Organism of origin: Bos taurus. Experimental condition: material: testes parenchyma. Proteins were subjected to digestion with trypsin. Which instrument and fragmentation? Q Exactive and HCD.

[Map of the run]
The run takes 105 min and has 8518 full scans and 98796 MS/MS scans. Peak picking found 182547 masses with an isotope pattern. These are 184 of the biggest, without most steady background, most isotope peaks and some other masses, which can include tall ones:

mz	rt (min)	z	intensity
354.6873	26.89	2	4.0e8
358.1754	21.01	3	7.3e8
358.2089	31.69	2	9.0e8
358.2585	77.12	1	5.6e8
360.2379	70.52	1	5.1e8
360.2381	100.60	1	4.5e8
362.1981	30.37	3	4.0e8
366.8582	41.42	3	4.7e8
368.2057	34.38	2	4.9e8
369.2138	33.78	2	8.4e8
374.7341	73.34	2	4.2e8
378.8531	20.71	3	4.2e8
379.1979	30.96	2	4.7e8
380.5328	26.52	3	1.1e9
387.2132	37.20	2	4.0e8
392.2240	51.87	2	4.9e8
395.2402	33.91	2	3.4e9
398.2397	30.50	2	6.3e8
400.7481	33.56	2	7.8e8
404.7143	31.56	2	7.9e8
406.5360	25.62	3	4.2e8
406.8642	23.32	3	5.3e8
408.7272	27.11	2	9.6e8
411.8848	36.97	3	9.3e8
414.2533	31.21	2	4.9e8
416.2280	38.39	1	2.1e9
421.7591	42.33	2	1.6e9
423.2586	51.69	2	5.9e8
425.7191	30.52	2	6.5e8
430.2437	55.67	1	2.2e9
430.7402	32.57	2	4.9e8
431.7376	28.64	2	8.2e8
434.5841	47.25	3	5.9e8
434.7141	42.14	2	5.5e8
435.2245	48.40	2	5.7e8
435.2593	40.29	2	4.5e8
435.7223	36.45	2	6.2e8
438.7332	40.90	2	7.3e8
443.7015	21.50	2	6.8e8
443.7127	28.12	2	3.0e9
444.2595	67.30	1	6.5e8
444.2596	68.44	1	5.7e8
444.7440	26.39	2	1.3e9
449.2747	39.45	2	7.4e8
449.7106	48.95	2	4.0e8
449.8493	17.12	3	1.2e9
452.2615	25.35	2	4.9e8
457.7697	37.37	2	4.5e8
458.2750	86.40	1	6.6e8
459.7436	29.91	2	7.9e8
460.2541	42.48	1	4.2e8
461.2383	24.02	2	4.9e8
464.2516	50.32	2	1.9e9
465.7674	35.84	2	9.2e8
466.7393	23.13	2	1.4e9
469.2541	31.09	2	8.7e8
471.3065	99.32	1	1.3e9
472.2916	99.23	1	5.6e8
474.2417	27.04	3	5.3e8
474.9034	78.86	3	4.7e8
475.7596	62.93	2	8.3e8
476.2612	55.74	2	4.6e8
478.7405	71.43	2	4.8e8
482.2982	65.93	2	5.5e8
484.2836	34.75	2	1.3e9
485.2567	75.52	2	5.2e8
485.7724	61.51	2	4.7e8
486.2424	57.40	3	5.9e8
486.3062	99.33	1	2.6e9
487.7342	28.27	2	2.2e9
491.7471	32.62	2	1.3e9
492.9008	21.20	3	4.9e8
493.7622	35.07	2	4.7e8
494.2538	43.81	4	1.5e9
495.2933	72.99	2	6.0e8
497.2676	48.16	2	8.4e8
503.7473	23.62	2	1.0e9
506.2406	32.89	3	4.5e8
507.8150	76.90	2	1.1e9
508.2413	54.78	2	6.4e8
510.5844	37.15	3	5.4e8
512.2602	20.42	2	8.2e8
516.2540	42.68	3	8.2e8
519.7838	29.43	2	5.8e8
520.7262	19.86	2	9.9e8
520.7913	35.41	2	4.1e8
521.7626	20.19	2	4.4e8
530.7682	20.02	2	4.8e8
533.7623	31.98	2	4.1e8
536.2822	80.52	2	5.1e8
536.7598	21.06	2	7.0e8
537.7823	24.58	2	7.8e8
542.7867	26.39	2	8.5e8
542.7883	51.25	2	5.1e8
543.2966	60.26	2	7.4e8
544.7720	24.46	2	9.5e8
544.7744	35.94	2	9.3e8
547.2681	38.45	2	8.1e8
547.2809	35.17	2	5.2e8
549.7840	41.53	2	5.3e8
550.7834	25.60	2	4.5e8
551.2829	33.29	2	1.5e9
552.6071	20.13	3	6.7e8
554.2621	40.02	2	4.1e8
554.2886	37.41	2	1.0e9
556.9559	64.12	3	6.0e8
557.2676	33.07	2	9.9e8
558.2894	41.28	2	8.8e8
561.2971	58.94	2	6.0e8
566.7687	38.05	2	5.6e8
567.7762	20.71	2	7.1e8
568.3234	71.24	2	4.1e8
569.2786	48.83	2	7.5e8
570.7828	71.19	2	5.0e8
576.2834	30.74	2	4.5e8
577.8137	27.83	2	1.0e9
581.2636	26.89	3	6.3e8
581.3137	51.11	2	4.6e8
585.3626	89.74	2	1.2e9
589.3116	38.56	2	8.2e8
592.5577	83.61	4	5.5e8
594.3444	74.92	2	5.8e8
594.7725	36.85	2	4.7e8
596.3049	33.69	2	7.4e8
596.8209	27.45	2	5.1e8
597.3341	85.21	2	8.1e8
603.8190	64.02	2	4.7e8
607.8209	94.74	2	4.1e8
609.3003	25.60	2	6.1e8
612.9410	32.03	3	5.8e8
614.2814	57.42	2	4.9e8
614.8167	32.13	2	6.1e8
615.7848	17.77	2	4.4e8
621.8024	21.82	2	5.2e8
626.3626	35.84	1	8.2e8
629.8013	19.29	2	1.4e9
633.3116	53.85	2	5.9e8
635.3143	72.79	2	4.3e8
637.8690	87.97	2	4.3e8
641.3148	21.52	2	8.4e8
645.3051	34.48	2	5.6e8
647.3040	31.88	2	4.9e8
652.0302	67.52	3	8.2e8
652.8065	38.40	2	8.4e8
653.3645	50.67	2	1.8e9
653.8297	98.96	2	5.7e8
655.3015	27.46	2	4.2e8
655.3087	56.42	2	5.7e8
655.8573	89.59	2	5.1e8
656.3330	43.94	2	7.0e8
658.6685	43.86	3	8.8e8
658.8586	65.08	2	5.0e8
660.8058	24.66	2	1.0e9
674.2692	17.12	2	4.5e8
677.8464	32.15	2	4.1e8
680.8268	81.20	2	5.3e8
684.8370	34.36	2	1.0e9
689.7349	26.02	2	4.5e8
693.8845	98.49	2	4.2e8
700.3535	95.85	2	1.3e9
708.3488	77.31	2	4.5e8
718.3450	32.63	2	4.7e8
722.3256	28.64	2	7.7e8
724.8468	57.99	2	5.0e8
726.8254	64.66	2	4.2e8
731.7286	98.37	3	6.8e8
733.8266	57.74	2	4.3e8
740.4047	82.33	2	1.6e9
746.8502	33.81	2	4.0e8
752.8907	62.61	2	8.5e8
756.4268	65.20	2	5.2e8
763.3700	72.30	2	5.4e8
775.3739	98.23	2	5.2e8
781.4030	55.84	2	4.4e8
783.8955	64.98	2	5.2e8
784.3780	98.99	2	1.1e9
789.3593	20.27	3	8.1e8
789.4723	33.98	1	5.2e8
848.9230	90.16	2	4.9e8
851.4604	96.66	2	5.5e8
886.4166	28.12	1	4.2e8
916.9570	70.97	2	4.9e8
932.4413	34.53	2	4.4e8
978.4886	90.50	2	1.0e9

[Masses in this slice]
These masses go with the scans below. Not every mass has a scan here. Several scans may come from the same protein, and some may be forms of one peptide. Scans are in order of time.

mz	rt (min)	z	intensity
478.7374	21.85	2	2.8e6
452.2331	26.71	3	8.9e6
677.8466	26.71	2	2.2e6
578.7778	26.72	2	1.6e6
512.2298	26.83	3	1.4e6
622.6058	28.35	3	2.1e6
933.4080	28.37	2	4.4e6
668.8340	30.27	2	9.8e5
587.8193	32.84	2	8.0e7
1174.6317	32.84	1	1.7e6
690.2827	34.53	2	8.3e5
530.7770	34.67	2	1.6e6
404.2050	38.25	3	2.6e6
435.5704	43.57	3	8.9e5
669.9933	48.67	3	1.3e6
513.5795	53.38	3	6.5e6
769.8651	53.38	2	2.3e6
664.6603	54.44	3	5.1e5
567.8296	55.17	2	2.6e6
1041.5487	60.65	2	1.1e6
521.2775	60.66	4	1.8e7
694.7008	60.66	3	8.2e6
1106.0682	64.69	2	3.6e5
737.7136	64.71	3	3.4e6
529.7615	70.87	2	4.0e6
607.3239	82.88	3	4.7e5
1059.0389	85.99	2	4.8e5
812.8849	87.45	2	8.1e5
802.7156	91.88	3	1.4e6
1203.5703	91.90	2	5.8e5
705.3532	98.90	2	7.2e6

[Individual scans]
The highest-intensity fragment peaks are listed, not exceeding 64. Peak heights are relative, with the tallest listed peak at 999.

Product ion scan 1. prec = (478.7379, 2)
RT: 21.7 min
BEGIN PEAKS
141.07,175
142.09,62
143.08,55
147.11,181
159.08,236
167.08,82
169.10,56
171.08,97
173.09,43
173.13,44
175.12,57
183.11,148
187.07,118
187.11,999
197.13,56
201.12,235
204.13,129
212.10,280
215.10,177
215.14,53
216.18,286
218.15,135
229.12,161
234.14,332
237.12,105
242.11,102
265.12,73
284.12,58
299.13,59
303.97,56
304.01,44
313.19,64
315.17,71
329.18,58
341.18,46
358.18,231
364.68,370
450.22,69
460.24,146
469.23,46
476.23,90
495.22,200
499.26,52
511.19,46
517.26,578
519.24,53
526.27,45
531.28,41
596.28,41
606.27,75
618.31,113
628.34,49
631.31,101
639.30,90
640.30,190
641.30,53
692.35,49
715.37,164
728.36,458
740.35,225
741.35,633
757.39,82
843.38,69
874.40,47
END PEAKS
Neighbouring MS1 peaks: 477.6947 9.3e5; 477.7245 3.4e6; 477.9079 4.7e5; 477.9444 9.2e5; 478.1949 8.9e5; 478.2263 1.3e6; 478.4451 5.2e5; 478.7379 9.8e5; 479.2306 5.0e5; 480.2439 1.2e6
Likeliest peptide: IDPNPADSK
Probability correct: 99%
Protein: TIP41-like protein (TIPRL, A0A3Q1MI24)
Identified fragments:
- y5, 517.26
- y7, 728.36
- y7(2+), 364.68
- y2, 234.14
- a2, 201.12
- internal PNPAD, 495.22
- y1, 147.11
- b2, 229.12
- y6, 631.31
- y8, 843.38
- internal PAD, 284.12

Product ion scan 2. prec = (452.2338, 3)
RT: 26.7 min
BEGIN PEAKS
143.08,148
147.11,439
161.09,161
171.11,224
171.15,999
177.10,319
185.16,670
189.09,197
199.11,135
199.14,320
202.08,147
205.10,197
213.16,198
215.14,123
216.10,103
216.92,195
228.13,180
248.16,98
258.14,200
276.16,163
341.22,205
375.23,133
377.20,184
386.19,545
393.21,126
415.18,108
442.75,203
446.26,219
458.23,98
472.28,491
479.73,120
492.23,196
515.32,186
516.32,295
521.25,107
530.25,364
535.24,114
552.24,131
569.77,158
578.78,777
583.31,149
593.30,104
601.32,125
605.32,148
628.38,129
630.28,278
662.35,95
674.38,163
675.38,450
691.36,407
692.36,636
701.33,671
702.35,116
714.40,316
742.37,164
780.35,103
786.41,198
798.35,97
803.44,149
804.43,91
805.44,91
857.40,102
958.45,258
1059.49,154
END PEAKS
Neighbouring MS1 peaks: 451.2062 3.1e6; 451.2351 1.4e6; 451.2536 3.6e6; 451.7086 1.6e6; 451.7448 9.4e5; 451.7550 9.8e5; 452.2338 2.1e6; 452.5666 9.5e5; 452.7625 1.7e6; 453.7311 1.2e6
Likeliest peptide: VVPTTDHIDTEK
Probability correct: 99%
Protein: TIP41-like protein (TIPRL, A0A3Q1MI24)
Identified fragments:
- a2, 171.15
- y10(2+), 578.78
- y10(3+), 386.19
- y1, 147.11
- y9(2+), 530.25
- b2, 199.14
- y8, 958.45
- y2-H2O, 258.14
- y4, 492.23
- y3, 377.20
- y6, 742.37
- y2, 276.16
- y10-H2O(2+), 569.77
- y9, 1059.49
- y5, 605.32
- internal PTTDH, 552.24
- y8(2+), 479.73
- internal PTTD, 415.18
- y9-H2O(2+), 521.25
- y7, 857.40

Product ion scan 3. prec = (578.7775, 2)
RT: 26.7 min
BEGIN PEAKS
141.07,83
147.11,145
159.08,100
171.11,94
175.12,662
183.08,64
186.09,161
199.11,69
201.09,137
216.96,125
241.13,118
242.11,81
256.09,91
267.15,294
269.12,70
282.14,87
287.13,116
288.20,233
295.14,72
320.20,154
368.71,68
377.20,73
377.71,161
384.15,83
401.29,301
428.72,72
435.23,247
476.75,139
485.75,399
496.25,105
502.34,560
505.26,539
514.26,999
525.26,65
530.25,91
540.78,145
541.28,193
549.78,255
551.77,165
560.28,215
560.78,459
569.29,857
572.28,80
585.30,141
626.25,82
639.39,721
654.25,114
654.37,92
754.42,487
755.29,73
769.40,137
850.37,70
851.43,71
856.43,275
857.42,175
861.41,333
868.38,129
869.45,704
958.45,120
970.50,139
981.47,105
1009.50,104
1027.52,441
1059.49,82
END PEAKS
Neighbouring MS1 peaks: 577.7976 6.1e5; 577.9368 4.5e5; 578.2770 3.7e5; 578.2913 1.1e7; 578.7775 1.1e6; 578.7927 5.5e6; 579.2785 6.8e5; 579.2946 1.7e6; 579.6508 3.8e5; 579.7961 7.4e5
Likeliest peptide: PTTDHIDTEK
Probability correct: 30%
Protein: TIP41-like protein (TIPRL, A0A3Q1MI24), if the peptide is right
Identified fragments:
- y1, 147.11
- y8, 958.45
- a2, 171.11
- y9(2+), 530.25
- b3-H2O, 282.14
- y9, 1059.49
- y3, 377.20
- b2, 199.11

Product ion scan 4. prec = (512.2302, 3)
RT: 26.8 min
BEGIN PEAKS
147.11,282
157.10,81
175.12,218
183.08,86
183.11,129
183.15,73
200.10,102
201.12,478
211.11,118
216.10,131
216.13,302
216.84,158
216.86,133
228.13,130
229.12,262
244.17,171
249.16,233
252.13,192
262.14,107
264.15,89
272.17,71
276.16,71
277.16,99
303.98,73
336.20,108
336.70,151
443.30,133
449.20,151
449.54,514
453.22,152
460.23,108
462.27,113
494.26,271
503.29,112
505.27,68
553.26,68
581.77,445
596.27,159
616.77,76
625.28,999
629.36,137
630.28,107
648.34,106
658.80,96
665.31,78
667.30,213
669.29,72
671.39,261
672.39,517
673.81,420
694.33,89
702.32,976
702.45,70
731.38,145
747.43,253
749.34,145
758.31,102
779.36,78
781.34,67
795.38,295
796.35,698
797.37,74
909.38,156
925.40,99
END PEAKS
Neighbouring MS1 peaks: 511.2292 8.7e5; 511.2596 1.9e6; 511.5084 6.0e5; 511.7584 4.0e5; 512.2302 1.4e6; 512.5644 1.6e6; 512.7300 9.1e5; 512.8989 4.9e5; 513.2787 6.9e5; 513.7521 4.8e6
Likeliest peptide: MGPSGGEGLEC(+57.02)ERR
Probability correct: 99%
Protein: LIM and SH3 domain protein 1 (LASP1, Q3B7M5)
Identified fragments:
- y11(2+), 625.28
- y13(2+), 702.32
- y12(3+), 449.54
- y10(2+), 581.77
- y12(2+), 673.81
- y1, 175.12
- y5, 749.34
- y7(2+), 460.23
- y12-NH3(2+), 665.31
- y11-NH3(2+), 616.77
- y9(2+), 553.26

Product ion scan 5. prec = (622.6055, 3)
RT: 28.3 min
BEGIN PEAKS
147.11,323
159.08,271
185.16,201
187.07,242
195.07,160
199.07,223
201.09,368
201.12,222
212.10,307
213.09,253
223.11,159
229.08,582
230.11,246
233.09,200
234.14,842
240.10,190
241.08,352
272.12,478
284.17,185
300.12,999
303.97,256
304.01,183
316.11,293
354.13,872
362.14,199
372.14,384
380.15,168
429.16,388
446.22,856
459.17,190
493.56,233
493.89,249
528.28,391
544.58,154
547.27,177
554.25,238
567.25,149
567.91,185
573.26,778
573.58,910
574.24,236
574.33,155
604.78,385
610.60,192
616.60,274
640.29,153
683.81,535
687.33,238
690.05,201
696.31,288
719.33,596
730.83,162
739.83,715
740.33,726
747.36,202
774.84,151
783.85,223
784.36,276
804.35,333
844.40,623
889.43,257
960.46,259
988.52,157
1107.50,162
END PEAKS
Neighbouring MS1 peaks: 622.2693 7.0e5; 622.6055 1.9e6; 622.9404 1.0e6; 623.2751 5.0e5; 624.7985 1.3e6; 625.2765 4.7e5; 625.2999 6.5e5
Likeliest peptide: (+42.01)-ADAEASATM(+15.99)ADEAKPDSK
Probability correct: 99%
Protein: Transketolase-like protein 1 (TKTL1, Q2NL26)
Identified fragments:
- b3, 300.12
- y4, 446.22
- y2, 234.14
- y14(2+), 719.33
- b2, 229.08
- y13(2+), 683.81
- a3, 272.12
- b4, 429.16
- y11(2+), 604.78
- a2, 201.09
- y1, 147.11
- internal ASA-H2O, 212.10
- internal DAE, 316.11
- y15(2+) isotope, 784.36
- parent-H2O(3+), 616.60
- y9, 960.46
- y8, 889.43
- internal ASA, 230.11
- y10(2+), 554.25
- y14-CH4SO(2+), 687.33
- y15(2+), 783.85
- y10, 1107.50
- y12(2+), 640.29
- y15-H2O(2+), 774.84

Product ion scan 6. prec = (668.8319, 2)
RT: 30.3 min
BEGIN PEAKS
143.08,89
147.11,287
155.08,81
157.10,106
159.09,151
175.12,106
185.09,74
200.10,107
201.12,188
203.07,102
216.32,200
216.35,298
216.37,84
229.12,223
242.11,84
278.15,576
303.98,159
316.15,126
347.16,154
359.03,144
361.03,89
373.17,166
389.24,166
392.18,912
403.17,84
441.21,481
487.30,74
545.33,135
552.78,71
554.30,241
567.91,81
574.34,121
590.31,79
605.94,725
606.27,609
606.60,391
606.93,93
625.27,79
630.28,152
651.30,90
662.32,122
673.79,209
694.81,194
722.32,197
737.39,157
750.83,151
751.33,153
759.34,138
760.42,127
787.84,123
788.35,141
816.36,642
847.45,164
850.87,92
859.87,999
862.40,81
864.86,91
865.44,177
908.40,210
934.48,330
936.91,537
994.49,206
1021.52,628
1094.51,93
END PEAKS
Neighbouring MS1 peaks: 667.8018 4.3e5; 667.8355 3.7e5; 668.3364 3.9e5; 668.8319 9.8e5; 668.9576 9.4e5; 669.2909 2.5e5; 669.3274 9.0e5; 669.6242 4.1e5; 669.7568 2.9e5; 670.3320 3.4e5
Likeliest peptide: SDISSSSQGVIEK
Probability correct: 90%
Protein: Nuclear receptor coactivator (NCOA1, G3N0C2)
Identified fragments:
- y10, 1021.52
- y9, 934.48
- y1, 147.11
- y3, 389.24
- y8, 847.45
- y5, 545.33
- y7, 760.42
- b3, 316.15
- b2, 203.07

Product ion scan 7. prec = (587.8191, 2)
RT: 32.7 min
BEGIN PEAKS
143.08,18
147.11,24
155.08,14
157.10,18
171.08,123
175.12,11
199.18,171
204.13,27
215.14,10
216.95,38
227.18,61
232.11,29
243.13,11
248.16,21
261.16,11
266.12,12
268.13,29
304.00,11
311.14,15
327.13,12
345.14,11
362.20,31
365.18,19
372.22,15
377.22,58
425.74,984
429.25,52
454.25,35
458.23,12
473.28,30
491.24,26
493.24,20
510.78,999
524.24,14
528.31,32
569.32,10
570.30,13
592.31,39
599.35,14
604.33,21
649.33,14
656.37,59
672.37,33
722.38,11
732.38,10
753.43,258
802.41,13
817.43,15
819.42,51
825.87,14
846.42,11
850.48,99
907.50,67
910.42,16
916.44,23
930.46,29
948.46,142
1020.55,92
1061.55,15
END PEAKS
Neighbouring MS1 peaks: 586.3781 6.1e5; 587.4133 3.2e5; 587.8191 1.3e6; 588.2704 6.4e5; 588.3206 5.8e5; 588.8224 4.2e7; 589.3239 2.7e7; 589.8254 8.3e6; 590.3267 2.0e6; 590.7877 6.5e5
Likeliest peptide: LIESQIETNK
Probability correct: 90%
Protein: Transketolase-like protein 1 (TKTL1, Q2NL26)
Identified fragments:
- a2, 199.18
- y8, 948.46
- b2, 227.18
- y7, 819.42
- y3, 362.20
- y8-H2O, 930.46
- y4, 491.24
- y1, 147.11
- y5, 604.33
- y9, 1061.55
- y2, 261.16
- y6, 732.38

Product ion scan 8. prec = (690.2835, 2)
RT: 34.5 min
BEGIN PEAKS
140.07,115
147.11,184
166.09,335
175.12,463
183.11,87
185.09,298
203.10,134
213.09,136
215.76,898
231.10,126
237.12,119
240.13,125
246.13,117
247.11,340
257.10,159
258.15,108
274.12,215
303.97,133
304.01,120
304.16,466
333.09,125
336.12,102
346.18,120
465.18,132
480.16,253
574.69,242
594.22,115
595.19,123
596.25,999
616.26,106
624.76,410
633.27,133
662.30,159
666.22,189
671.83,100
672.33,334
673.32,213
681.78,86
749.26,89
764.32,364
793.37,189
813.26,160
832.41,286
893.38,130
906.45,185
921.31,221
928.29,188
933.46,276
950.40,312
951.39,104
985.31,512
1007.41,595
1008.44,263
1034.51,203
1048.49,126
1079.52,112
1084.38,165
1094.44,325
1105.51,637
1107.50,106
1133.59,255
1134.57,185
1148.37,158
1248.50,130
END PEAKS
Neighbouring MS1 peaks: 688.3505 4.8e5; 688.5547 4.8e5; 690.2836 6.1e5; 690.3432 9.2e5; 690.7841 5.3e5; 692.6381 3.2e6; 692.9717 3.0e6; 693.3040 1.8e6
Likeliest peptide: no confident match

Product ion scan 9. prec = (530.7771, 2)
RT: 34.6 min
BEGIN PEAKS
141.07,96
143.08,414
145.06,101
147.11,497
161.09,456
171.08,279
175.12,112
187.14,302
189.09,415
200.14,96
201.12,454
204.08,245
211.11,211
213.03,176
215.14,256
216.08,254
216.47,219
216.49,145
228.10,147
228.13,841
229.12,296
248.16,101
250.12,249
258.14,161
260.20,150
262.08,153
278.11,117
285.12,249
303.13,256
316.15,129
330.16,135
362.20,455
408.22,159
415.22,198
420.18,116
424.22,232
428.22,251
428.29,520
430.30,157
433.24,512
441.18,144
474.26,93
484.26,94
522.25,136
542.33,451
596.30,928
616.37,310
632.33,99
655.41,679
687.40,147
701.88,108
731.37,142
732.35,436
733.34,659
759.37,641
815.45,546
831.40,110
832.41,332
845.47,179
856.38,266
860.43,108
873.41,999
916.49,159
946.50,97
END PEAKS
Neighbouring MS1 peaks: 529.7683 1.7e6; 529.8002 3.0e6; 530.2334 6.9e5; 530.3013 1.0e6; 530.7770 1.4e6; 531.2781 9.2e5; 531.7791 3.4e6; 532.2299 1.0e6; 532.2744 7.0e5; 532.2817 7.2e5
Likeliest peptide: GSTC(+57.02)LNPALK
Probability correct: 99%
Protein: Ig-like domain-containing protein (G3MXG6)
Identified fragments:
- y6, 655.41
- y7, 815.45
- y4, 428.29
- y1, 147.11
- y5, 542.33
- y8, 916.49
- y7(2+), 408.22
- y2, 260.20
- b3-H2O, 228.10
- b2, 145.06

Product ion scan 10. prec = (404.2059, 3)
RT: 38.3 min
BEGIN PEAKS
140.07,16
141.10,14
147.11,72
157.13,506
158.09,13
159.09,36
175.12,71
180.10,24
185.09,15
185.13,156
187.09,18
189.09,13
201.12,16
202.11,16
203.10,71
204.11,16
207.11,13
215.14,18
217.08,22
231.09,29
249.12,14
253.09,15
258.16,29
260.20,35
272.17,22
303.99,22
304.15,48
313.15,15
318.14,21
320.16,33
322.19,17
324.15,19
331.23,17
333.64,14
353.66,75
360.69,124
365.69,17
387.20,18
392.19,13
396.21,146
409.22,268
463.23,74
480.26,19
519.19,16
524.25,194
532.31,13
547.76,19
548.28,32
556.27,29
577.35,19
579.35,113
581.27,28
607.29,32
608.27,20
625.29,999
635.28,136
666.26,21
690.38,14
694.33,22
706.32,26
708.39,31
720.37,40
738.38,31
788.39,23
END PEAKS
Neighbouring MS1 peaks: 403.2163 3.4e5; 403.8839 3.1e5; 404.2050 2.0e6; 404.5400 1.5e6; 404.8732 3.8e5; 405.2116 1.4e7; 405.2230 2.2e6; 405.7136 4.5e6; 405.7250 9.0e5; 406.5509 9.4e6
Likeliest peptide: VWHDEHFIK
Probability correct: 90%
Protein: Transferrin receptor protein 1 (TFRC, A0AAA9U1C1)
Identified fragments:
- y7(2+), 463.23
- y1, 147.11
- b3-H2O(2+), 203.10
- Imm-W, 159.09
- y2, 260.20
- y8(2+), 556.27
- a2, 258.16
- y6, 788.39
- y8-NH3(2+), 547.76

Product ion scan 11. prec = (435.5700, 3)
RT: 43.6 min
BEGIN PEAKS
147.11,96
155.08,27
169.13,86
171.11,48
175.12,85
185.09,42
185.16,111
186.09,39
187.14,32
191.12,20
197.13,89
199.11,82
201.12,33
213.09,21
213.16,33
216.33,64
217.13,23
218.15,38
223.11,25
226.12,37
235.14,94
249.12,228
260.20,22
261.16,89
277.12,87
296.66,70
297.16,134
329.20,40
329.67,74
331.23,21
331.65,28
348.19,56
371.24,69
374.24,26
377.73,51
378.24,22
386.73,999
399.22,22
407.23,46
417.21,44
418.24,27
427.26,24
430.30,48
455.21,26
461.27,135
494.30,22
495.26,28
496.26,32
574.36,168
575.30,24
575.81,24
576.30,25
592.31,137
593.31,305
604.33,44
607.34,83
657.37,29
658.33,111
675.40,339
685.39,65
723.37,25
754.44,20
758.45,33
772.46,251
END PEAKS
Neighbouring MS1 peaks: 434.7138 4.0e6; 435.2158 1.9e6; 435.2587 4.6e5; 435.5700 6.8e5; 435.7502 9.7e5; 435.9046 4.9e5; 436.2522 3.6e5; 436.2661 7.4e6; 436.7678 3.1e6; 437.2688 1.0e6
Likeliest peptide: PGPSAHDLAAQLK
Probability correct: 60%
Protein: E3 ubiquitin-protein ligase UBR5 (UBR5, A0A3Q1M8V2), if the peptide is right
Identified fragments:
- y1, 147.11
- y12(2+), 604.33
- b7(2+), 331.65
- b2, 155.08
- y11(2+), 575.81
- y2, 260.20

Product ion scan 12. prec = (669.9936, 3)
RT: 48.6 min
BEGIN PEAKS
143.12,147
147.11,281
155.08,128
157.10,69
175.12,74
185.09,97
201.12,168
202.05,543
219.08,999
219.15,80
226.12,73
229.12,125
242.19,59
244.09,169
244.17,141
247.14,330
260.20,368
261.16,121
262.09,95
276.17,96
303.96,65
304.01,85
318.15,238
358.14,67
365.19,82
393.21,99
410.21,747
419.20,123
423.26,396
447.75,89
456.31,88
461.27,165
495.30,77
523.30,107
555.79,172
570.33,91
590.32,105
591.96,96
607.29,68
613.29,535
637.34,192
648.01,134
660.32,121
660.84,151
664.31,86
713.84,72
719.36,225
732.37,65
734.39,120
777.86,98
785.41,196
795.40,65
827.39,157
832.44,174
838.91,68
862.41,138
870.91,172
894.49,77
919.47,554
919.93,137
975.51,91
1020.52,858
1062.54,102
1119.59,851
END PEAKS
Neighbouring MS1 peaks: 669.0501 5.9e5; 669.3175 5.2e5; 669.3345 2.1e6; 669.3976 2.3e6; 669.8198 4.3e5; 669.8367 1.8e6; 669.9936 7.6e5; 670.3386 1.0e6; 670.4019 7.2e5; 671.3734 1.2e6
Likeliest peptide: GIPSVEDAENWHGKPM(+15.99)PK
Probability correct: 90%
Protein: Transketolase-like protein 1 (TKTL1, Q2NL26)
Identified fragments:
- y16(3+), 613.29
- y1, 147.11
- y15(2+), 870.91
- y14(2+), 827.39
- a2, 143.12
- y2, 244.17
- y13(2+), 777.86
- parent-NH3(3+), 664.31
- y15-CH4SO(2+), 838.91
- y14-CH4SO(2+), 795.40
Likely co-fragmented peptide: AM(+15.99)VTSLEESLNK (2+), giving b2 219.08, y2 261.16, b3 318.15, b4 419.20, y4 461.27, y5 590.32, y6 719.36, y7 832.44, y8 919.47, y9 1020.52, y10 1119.59

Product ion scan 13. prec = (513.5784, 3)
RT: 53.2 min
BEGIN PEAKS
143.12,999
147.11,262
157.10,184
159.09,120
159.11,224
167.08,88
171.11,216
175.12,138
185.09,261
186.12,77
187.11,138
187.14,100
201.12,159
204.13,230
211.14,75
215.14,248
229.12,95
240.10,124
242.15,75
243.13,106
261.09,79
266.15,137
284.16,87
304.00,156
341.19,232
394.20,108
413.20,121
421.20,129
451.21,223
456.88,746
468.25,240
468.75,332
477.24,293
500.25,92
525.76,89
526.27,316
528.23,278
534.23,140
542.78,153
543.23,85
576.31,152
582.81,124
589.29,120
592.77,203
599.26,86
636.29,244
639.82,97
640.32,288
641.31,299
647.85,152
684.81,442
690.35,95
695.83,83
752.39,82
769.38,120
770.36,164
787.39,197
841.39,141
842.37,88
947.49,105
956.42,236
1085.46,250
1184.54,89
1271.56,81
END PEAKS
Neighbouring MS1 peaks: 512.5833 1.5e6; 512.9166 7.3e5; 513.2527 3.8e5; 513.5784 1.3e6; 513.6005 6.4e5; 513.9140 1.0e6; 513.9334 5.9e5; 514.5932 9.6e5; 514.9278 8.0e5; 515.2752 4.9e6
Against scan 12, the neutral mass is about 469.25 Da lighter. The peaks in common include scan 12's y1. Moved by the same mass, divided by the ion's charge: scan 12's y14(2+) to 592.77 (y10(2+) here), y15(2+) to 636.29 (y11(2+) here), y16(3+) to 456.88 (y12(3+) here).
Likeliest peptide: GIPSVEDAENWHGK
Probability correct: 99%
Protein: Transketolase-like protein 1 (TKTL1, Q2NL26)
Identified fragments:
- a2, 143.12
- y12(3+), 456.88
- y12(2+), 684.81
- y5, 641.31
- internal PSVED, 528.23
- y1, 147.11
- internal PS, 185.09
- y9, 1085.46
- y11(2+), 636.29
- y8, 956.42
- y3, 341.19
- y2, 204.13
- b2, 171.11
- y10(2+), 592.77
- internal PS-CO, 157.10
- y6, 770.36
- internal VE-CO, 201.12
- y7, 841.39
- y9-H2O(2+), 534.23
- y2-NH3, 187.11
- internal PSV-H2O, 266.15
- y7(2+), 421.20
- internal PSVE, 413.20
- Imm-W, 159.09
- internal VE, 229.12
- y10, 1184.54
- internal PS-H2O, 167.08
- internal PSV, 284.16
- internal PSVEDA, 599.26
- y11, 1271.56
- y2-H2O, 186.12
- internal IP, 211.14

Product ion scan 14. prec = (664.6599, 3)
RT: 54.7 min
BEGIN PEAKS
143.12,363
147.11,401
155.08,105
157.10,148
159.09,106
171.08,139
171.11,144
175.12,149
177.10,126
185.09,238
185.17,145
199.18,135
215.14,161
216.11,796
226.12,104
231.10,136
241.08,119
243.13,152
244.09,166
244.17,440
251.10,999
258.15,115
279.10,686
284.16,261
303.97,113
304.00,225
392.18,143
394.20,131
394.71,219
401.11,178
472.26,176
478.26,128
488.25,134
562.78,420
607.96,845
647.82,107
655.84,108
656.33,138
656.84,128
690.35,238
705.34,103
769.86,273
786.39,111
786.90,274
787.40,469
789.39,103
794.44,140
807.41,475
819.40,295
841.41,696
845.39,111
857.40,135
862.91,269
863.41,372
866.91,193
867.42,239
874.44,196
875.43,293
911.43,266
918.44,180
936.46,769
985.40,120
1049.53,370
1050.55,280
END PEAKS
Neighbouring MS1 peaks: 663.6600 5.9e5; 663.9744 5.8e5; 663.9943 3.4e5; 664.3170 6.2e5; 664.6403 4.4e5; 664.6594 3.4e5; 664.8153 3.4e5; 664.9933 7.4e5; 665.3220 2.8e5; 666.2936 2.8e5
Against scan 12, the neutral mass is about 16.00 Da lighter. The peaks in common include scan 12's y1 and y2. Shifted by that mass, divided by the ion's charge: that scan's y13(2+) to 769.86, y14(2+) to 819.40, y15(2+) to 862.91, y16(3+) to 607.96.
Likeliest peptide: GIPSVEDAENWHGKPMPK
Probability correct: 99%
Protein: Transketolase-like protein 1 (TKTL1, Q2NL26)
Identified fragments:
- y16(3+), 607.96
- y2, 244.17
- y1, 147.11
- y15(2+) isotope, 863.41
- a2, 143.12
- y14(2+), 819.40
- y13(2+), 769.86
- y15(2+), 862.91
- y16(2+), 911.43
- y4, 472.26
- b2, 171.11
- y7, 794.44
- y11(2+), 647.82
- Imm-W, 159.09
- y12(2+), 705.34

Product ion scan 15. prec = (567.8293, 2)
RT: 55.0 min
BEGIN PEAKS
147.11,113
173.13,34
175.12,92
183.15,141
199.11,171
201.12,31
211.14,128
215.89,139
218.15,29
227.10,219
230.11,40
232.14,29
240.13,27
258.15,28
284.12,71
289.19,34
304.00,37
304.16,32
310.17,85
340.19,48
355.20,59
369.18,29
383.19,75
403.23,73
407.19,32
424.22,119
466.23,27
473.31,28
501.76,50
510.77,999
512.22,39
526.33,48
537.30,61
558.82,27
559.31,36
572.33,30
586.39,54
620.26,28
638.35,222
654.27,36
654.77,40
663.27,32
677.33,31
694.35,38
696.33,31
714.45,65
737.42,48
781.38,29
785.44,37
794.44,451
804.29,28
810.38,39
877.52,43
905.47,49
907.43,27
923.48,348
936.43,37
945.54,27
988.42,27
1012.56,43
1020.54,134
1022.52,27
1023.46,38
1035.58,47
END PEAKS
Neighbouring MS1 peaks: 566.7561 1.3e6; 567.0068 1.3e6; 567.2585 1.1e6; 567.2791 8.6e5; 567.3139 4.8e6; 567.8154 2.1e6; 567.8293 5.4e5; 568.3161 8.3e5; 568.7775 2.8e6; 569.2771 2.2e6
Likeliest peptide: VGTYQLAIAAK
Probability correct: 90%
Protein: Methylthioribose-1-phosphate isomerase (MRI1, Q2NL31)
Identified fragments:
- y1, 147.11
- y7, 714.45
- y6, 586.39
- y10, 1035.58
- y8, 877.52
- y3, 289.19
- y2-NH3, 201.12
- y2, 218.15
- b3, 258.15
- y5, 473.31
- parent-H2O(2+), 558.82
- b3-H2O, 240.13
Likely co-fragmented peptide: LPEGVTINYK (2+), giving b2 211.14, y2 310.17, b3 340.19, y3 424.22, y4 537.30, y5 638.35, y6 737.42, y7 794.44, y8 923.48, y9 1020.54

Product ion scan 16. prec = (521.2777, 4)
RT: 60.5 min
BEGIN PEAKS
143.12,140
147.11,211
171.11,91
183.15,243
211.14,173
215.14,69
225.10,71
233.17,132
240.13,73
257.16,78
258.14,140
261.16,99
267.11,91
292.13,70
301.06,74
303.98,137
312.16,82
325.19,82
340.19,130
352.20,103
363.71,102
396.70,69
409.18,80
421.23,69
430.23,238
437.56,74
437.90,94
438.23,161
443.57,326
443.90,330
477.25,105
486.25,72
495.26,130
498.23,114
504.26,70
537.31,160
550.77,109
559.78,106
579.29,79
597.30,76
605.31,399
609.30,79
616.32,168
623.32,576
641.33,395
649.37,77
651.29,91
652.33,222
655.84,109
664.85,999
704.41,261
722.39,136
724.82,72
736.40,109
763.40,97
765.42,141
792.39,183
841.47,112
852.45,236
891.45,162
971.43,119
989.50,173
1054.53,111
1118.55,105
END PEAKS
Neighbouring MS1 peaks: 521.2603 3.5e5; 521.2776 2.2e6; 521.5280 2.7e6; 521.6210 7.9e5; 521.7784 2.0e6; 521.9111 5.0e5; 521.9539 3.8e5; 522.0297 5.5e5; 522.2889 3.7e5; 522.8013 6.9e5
Likeliest peptide: LTHSTTLPLEHSIDVYQK
Probability correct: 99%
Protein: Transketolase-like protein 1 (TKTL1, Q2NL26)
Identified fragments:
- y11(2+), 664.85
- b6, 641.33
- y11(3+) isotope, 443.90
- y11(3+), 443.57
- internal LP-CO, 183.15
- y7, 852.45
- y5, 652.33
- y1, 147.11
- y8, 989.50
- internal LP, 211.14
- y10(2+), 616.32
- y3, 438.23
- y4, 537.31
- y6, 765.42
- y2-NH3, 258.14
- internal PLE, 340.19
- y8(2+), 495.26
- y11-H2O(2+), 655.84
- b7-H2O, 736.40
- y9-H2O(2+), 550.77
- y9(2+), 559.78
- y9, 1118.55
- b3, 352.20
- y13-NH3(2+), 763.40
- internal EH, 267.11
- b6-H2O(2+), 312.16
- y2-H2O, 257.16
- y8-H2O(2+), 486.25
- internal HS, 225.10
- internal YQ, 292.13
- b2, 215.14

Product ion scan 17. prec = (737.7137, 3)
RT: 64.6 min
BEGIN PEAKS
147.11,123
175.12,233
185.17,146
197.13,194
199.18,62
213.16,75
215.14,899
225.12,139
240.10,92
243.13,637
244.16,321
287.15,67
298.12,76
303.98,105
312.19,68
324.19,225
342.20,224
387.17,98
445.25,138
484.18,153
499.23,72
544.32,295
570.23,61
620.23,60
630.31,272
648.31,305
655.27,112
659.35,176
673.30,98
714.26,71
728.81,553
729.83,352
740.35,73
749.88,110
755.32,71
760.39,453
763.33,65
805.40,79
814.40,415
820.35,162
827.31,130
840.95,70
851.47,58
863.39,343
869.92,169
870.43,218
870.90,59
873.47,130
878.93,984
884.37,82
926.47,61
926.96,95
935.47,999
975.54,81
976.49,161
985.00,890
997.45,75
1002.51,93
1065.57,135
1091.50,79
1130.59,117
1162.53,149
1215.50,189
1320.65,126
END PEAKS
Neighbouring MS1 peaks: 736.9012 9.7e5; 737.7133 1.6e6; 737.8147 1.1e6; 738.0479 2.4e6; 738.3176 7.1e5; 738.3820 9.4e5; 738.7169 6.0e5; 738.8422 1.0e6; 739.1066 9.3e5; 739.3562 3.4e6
Likeliest peptide: EIVIEERPDQELTDVNGVR
Probability correct: 99%
Protein: Methylthioribose-1-phosphate isomerase (MRI1, Q2NL31)
Identified fragments:
- y16(2+), 935.47
- y15(2+), 878.93
- a2, 215.14
- y17(2+), 985.00
- b2, 243.13
- y7, 760.39
- y14(2+), 814.40
- y5, 544.32
- y1, 175.12
- b3-H2O, 324.19
- b3, 342.20
- y15-H2O(2+) isotope, 870.43
- y6, 659.35
- y15-H2O(2+), 869.92
- y17-NH3(2+), 976.49
- internal IV-CO, 185.17
- b2-H2O, 225.12
- y4, 445.25
- y8, 873.47
- b11-H2O, 1320.65
- y10, 1130.59
- y13(2+), 749.88
- y16-NH3(2+), 926.96
- y9, 1002.51
- y14-H2O(2+), 805.40
- internal IV, 213.16
- y16-H2O(2+), 926.47
- b7-H2O, 851.47

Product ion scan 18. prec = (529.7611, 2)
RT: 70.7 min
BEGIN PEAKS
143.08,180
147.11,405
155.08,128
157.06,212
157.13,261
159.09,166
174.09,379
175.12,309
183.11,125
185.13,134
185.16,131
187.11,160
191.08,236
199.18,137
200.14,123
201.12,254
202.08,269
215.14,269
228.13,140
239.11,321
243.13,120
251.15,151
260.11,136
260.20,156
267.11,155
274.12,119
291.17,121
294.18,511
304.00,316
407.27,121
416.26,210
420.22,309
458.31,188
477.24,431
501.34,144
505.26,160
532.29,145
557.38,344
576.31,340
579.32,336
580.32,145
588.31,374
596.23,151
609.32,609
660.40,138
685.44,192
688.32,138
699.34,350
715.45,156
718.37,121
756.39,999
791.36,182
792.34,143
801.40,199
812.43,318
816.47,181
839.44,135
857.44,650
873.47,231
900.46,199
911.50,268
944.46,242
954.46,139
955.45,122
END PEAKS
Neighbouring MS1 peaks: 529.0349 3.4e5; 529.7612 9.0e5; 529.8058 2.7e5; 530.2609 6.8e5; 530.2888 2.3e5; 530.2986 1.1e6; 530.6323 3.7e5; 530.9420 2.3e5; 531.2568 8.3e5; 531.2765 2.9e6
Likeliest peptide: NSTFSDIFK
Probability correct: 99%
Protein: Transketolase-like protein 1 (TKTL1, Q2NL26)
Identified fragments:
- y6, 756.39
- y7, 857.44
- y5, 609.32
- y2, 294.18
- y1, 147.11
- a2, 174.09
- y7-H2O(2+), 420.22
- b2, 202.08
- y4-NH3, 505.26
- y7-H2O, 839.44
- y3, 407.27
Likely co-fragmented peptide: ELMQVVLAR (2+), giving y1 175.12, b2 243.13, y4 458.31, y5 557.38, y6 685.44, y7 816.47

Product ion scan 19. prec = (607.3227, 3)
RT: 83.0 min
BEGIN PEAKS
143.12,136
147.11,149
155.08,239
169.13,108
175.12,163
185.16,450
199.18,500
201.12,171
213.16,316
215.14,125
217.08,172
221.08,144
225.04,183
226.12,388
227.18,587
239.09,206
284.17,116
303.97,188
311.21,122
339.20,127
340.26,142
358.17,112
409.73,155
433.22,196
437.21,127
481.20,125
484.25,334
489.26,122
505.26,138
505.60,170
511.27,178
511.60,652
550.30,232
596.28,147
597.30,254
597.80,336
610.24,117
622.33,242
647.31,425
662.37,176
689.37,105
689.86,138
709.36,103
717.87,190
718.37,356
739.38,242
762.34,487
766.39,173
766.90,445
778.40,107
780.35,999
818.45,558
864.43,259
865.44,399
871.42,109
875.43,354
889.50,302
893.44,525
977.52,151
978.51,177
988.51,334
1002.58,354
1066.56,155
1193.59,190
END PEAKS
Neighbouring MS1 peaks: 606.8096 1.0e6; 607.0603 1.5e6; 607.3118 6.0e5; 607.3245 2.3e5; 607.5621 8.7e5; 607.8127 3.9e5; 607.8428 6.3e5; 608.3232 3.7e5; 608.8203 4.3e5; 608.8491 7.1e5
Likeliest peptide: no peptide assigned

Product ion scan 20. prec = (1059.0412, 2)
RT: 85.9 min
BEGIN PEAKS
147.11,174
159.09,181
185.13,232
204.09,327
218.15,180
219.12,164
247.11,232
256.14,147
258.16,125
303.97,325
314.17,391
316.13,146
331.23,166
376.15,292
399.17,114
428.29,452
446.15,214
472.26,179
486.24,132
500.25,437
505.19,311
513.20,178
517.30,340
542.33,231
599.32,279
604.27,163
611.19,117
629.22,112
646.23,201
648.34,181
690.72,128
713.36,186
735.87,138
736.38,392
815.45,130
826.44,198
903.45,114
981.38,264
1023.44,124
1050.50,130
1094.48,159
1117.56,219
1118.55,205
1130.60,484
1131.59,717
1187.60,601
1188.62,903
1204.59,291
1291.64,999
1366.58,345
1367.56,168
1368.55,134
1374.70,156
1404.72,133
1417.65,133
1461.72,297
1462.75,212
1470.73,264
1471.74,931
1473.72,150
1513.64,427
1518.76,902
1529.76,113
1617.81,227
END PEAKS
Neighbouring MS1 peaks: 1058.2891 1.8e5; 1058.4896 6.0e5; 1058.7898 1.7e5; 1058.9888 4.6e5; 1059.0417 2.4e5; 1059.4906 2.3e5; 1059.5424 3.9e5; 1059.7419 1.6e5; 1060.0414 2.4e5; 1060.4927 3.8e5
Against scan 9, the neutral mass is about 1056.53 Da heavier. The peaks in common include that scan's y1, y4, y5 and y7.
Likeliest peptide: ALEWVGGISSGGSTC(+57.02)LNPALK
Probability correct: 99%
Protein: Ig-like domain-containing protein (G3MXG6)
Identified fragments:
- y13, 1291.64
- y16, 1518.76
- y4, 428.29
- b4, 500.25
- b3, 314.17
- y15, 1461.72
- y12, 1204.59
- b5, 599.32
- b2, 185.13
- y5, 542.33
- y17, 1617.81
- y11, 1117.56
- b8, 826.44
- b7, 713.36
- Imm-W, 159.09
- a4, 472.26
- y1, 147.11
- y3, 331.23
- y14, 1404.72
- y7, 815.45

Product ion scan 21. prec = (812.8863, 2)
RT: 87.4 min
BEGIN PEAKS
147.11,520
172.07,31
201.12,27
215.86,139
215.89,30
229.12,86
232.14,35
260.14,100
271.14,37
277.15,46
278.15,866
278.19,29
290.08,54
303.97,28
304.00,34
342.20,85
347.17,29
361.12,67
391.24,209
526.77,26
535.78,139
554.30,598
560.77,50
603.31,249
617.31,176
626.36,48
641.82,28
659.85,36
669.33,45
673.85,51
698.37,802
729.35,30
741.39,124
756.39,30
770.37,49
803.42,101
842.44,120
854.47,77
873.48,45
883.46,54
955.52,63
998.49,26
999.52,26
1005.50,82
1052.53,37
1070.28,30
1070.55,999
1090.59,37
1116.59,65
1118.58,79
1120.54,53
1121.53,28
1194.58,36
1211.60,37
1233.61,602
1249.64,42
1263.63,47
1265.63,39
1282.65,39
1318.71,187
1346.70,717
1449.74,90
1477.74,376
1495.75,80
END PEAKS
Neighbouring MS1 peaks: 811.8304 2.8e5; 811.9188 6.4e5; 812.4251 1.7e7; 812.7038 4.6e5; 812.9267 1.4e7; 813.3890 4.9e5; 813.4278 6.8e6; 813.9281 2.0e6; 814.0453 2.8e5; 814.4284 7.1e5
Likeliest peptide: no peptide assigned

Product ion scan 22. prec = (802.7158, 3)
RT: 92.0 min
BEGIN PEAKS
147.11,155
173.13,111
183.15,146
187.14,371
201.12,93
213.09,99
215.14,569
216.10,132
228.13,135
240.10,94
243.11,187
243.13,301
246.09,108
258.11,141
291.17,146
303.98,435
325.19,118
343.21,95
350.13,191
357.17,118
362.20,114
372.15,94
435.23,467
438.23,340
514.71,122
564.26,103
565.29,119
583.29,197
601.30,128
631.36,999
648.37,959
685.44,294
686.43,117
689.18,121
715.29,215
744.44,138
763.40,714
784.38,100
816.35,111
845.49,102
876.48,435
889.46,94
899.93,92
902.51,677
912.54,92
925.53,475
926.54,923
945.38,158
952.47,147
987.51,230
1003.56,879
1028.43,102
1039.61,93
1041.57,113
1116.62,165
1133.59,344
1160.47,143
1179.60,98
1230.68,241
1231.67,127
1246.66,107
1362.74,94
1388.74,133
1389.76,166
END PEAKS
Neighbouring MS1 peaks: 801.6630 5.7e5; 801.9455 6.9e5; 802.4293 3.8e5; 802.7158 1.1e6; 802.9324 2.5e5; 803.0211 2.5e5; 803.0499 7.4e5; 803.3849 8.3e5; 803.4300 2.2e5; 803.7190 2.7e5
Likeliest peptide: NQEDDLTETNLEQIDPIFGSK
Probability correct: 99%
Protein: SLC3A2 protein (SLC3A2, Q08DL0)
Identified fragments:
- y6, 648.37
- y7, 763.40
- y8, 876.48
- y10, 1133.59
- y4, 438.23
- y9-NH3, 987.51
- b6, 715.29
- b2, 243.11
- b8, 945.38
- y1, 147.11
- y3, 291.17
- b10, 1160.47
- internal NLE, 357.17
- b7, 816.35
- y11, 1246.66
- b3, 372.15
Likely co-fragmented peptide: ELMNLTGTIPVPYR (2+), giving b2 243.13, y3 435.23, y5 631.36, y6 744.44, y7 845.49, y8 902.51, y9 1003.56, y11 1230.68

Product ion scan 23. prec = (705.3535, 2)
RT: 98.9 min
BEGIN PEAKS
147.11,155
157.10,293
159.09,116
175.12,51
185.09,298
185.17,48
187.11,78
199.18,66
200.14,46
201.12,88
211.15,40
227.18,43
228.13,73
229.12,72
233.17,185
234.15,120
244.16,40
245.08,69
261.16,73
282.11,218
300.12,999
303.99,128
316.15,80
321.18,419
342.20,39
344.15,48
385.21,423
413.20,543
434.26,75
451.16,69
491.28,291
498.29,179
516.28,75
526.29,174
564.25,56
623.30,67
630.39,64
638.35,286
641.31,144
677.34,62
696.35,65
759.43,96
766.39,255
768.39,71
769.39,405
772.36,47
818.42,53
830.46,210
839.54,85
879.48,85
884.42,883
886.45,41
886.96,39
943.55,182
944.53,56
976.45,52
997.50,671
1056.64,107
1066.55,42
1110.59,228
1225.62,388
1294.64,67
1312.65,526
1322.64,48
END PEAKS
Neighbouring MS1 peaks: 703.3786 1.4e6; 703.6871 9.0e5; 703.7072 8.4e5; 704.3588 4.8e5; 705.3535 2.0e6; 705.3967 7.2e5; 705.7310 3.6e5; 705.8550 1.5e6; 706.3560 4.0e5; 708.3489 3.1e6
Likeliest peptide: PSDLLDMFGISSK
Probability correct: 99%
Protein: Transketolase-like protein 1 (TKTL1, Q2NL26)
Identified fragments:
- b3, 300.12
- y8, 884.42
- y9, 997.50
- b4, 413.20
- y12, 1312.65
- a4, 385.21
- y3, 321.18
- y7, 769.39
- y11, 1225.62
- b2, 185.09
- a2, 157.10
- y5, 491.28
- y6, 638.35
- y10, 1110.59
- b3-H2O, 282.11
- a5, 498.29
- b5, 526.29
- y1, 147.11
- b6, 641.31
- y2, 234.15
- internal IS, 201.12
- internal SDL, 316.15
- y4, 434.26
- internal DL, 229.12
- internal DMFG, 451.16
- b6-H2O, 623.30
- y12-H2O, 1294.64
- internal LL-CO, 199.18
- parent-H2O(2+), 696.35
- b9, 976.45
- b7, 772.36
- internal LL, 227.18
- internal DLL, 342.20

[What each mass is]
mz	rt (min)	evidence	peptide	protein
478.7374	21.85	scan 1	IDPNPADSK	TIPRL
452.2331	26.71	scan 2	VVPTTDHIDTEK	TIPRL
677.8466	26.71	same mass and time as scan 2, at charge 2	VVPTTDHIDTEK	TIPRL
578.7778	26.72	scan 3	PTTDHIDTEK (only a guess)	TIPRL, if the peptide is right
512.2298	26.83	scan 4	MGPSGGEGLEC(+57.02)ERR	LASP1
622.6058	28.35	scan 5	(+42.01)-ADAEASATM(+15.99)ADEAKPDSK	TKTL1
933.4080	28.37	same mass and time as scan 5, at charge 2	(+42.01)-ADAEASATM(+15.99)ADEAKPDSK	TKTL1
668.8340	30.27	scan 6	SDISSSSQGVIEK	NCOA1
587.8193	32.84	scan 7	LIESQIETNK	TKTL1
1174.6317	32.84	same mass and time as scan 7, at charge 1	LIESQIETNK	TKTL1
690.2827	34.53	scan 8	unlabelled	-
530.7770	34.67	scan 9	GSTC(+57.02)LNPALK	Ig-like domain-containing protein (G3MXG6)
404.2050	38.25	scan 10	VWHDEHFIK	TFRC
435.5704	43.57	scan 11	PGPSAHDLAAQLK (uncertain)	UBR5, if the peptide is right
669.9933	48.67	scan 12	GIPSVEDAENWHGKPM(+15.99)PK	TKTL1
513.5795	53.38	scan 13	GIPSVEDAENWHGK	TKTL1
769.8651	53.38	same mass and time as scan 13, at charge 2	GIPSVEDAENWHGK	TKTL1
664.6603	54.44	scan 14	GIPSVEDAENWHGKPMPK	TKTL1
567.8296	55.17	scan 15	VGTYQLAIAAK	MRI1
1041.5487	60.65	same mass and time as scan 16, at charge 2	LTHSTTLPLEHSIDVYQK	TKTL1
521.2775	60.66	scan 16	LTHSTTLPLEHSIDVYQK	TKTL1
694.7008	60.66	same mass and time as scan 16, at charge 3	LTHSTTLPLEHSIDVYQK	TKTL1
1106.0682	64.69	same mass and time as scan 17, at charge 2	EIVIEERPDQELTDVNGVR	MRI1
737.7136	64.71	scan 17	EIVIEERPDQELTDVNGVR	MRI1
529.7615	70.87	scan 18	NSTFSDIFK	TKTL1
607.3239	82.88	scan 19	unlabelled	-
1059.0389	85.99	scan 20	ALEWVGGISSGGSTC(+57.02)LNPALK	Ig-like domain-containing protein (G3MXG6)
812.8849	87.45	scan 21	unlabelled	-
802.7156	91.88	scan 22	NQEDDLTETNLEQIDPIFGSK	SLC3A2
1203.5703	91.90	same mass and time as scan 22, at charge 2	NQEDDLTETNLEQIDPIFGSK	SLC3A2
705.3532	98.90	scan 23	PSDLLDMFGISSK	TKTL1

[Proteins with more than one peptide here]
- Scans 1 and 2: 2 peptides of TIP41-like protein (TIPRL, A0A3Q1MI24). These scans cover residues 129-140 and 258-266 of its 272 residues. Scan 3 may belong here too.
- Scans 5, 7, 12, 13, 14, 16, 18 and 23: 7 peptides of Transketolase-like protein 1 (TKTL1, Q2NL26). These scans cover residues 2-19, 158-175, 221-238, 247-256, 318-326 and 572-584 of its 596 residues.
- Scans 9 and 20: 2 peptides of Ig-like domain-containing protein (G3MXG6). These scans cover residues 44-64 of its 103 residues.
- Scans 15 and 17: 2 peptides of Methylthioribose-1-phosphate isomerase (MRI1, Q2NL31). These scans cover residues 260-270 and 294-312 of its 358 residues.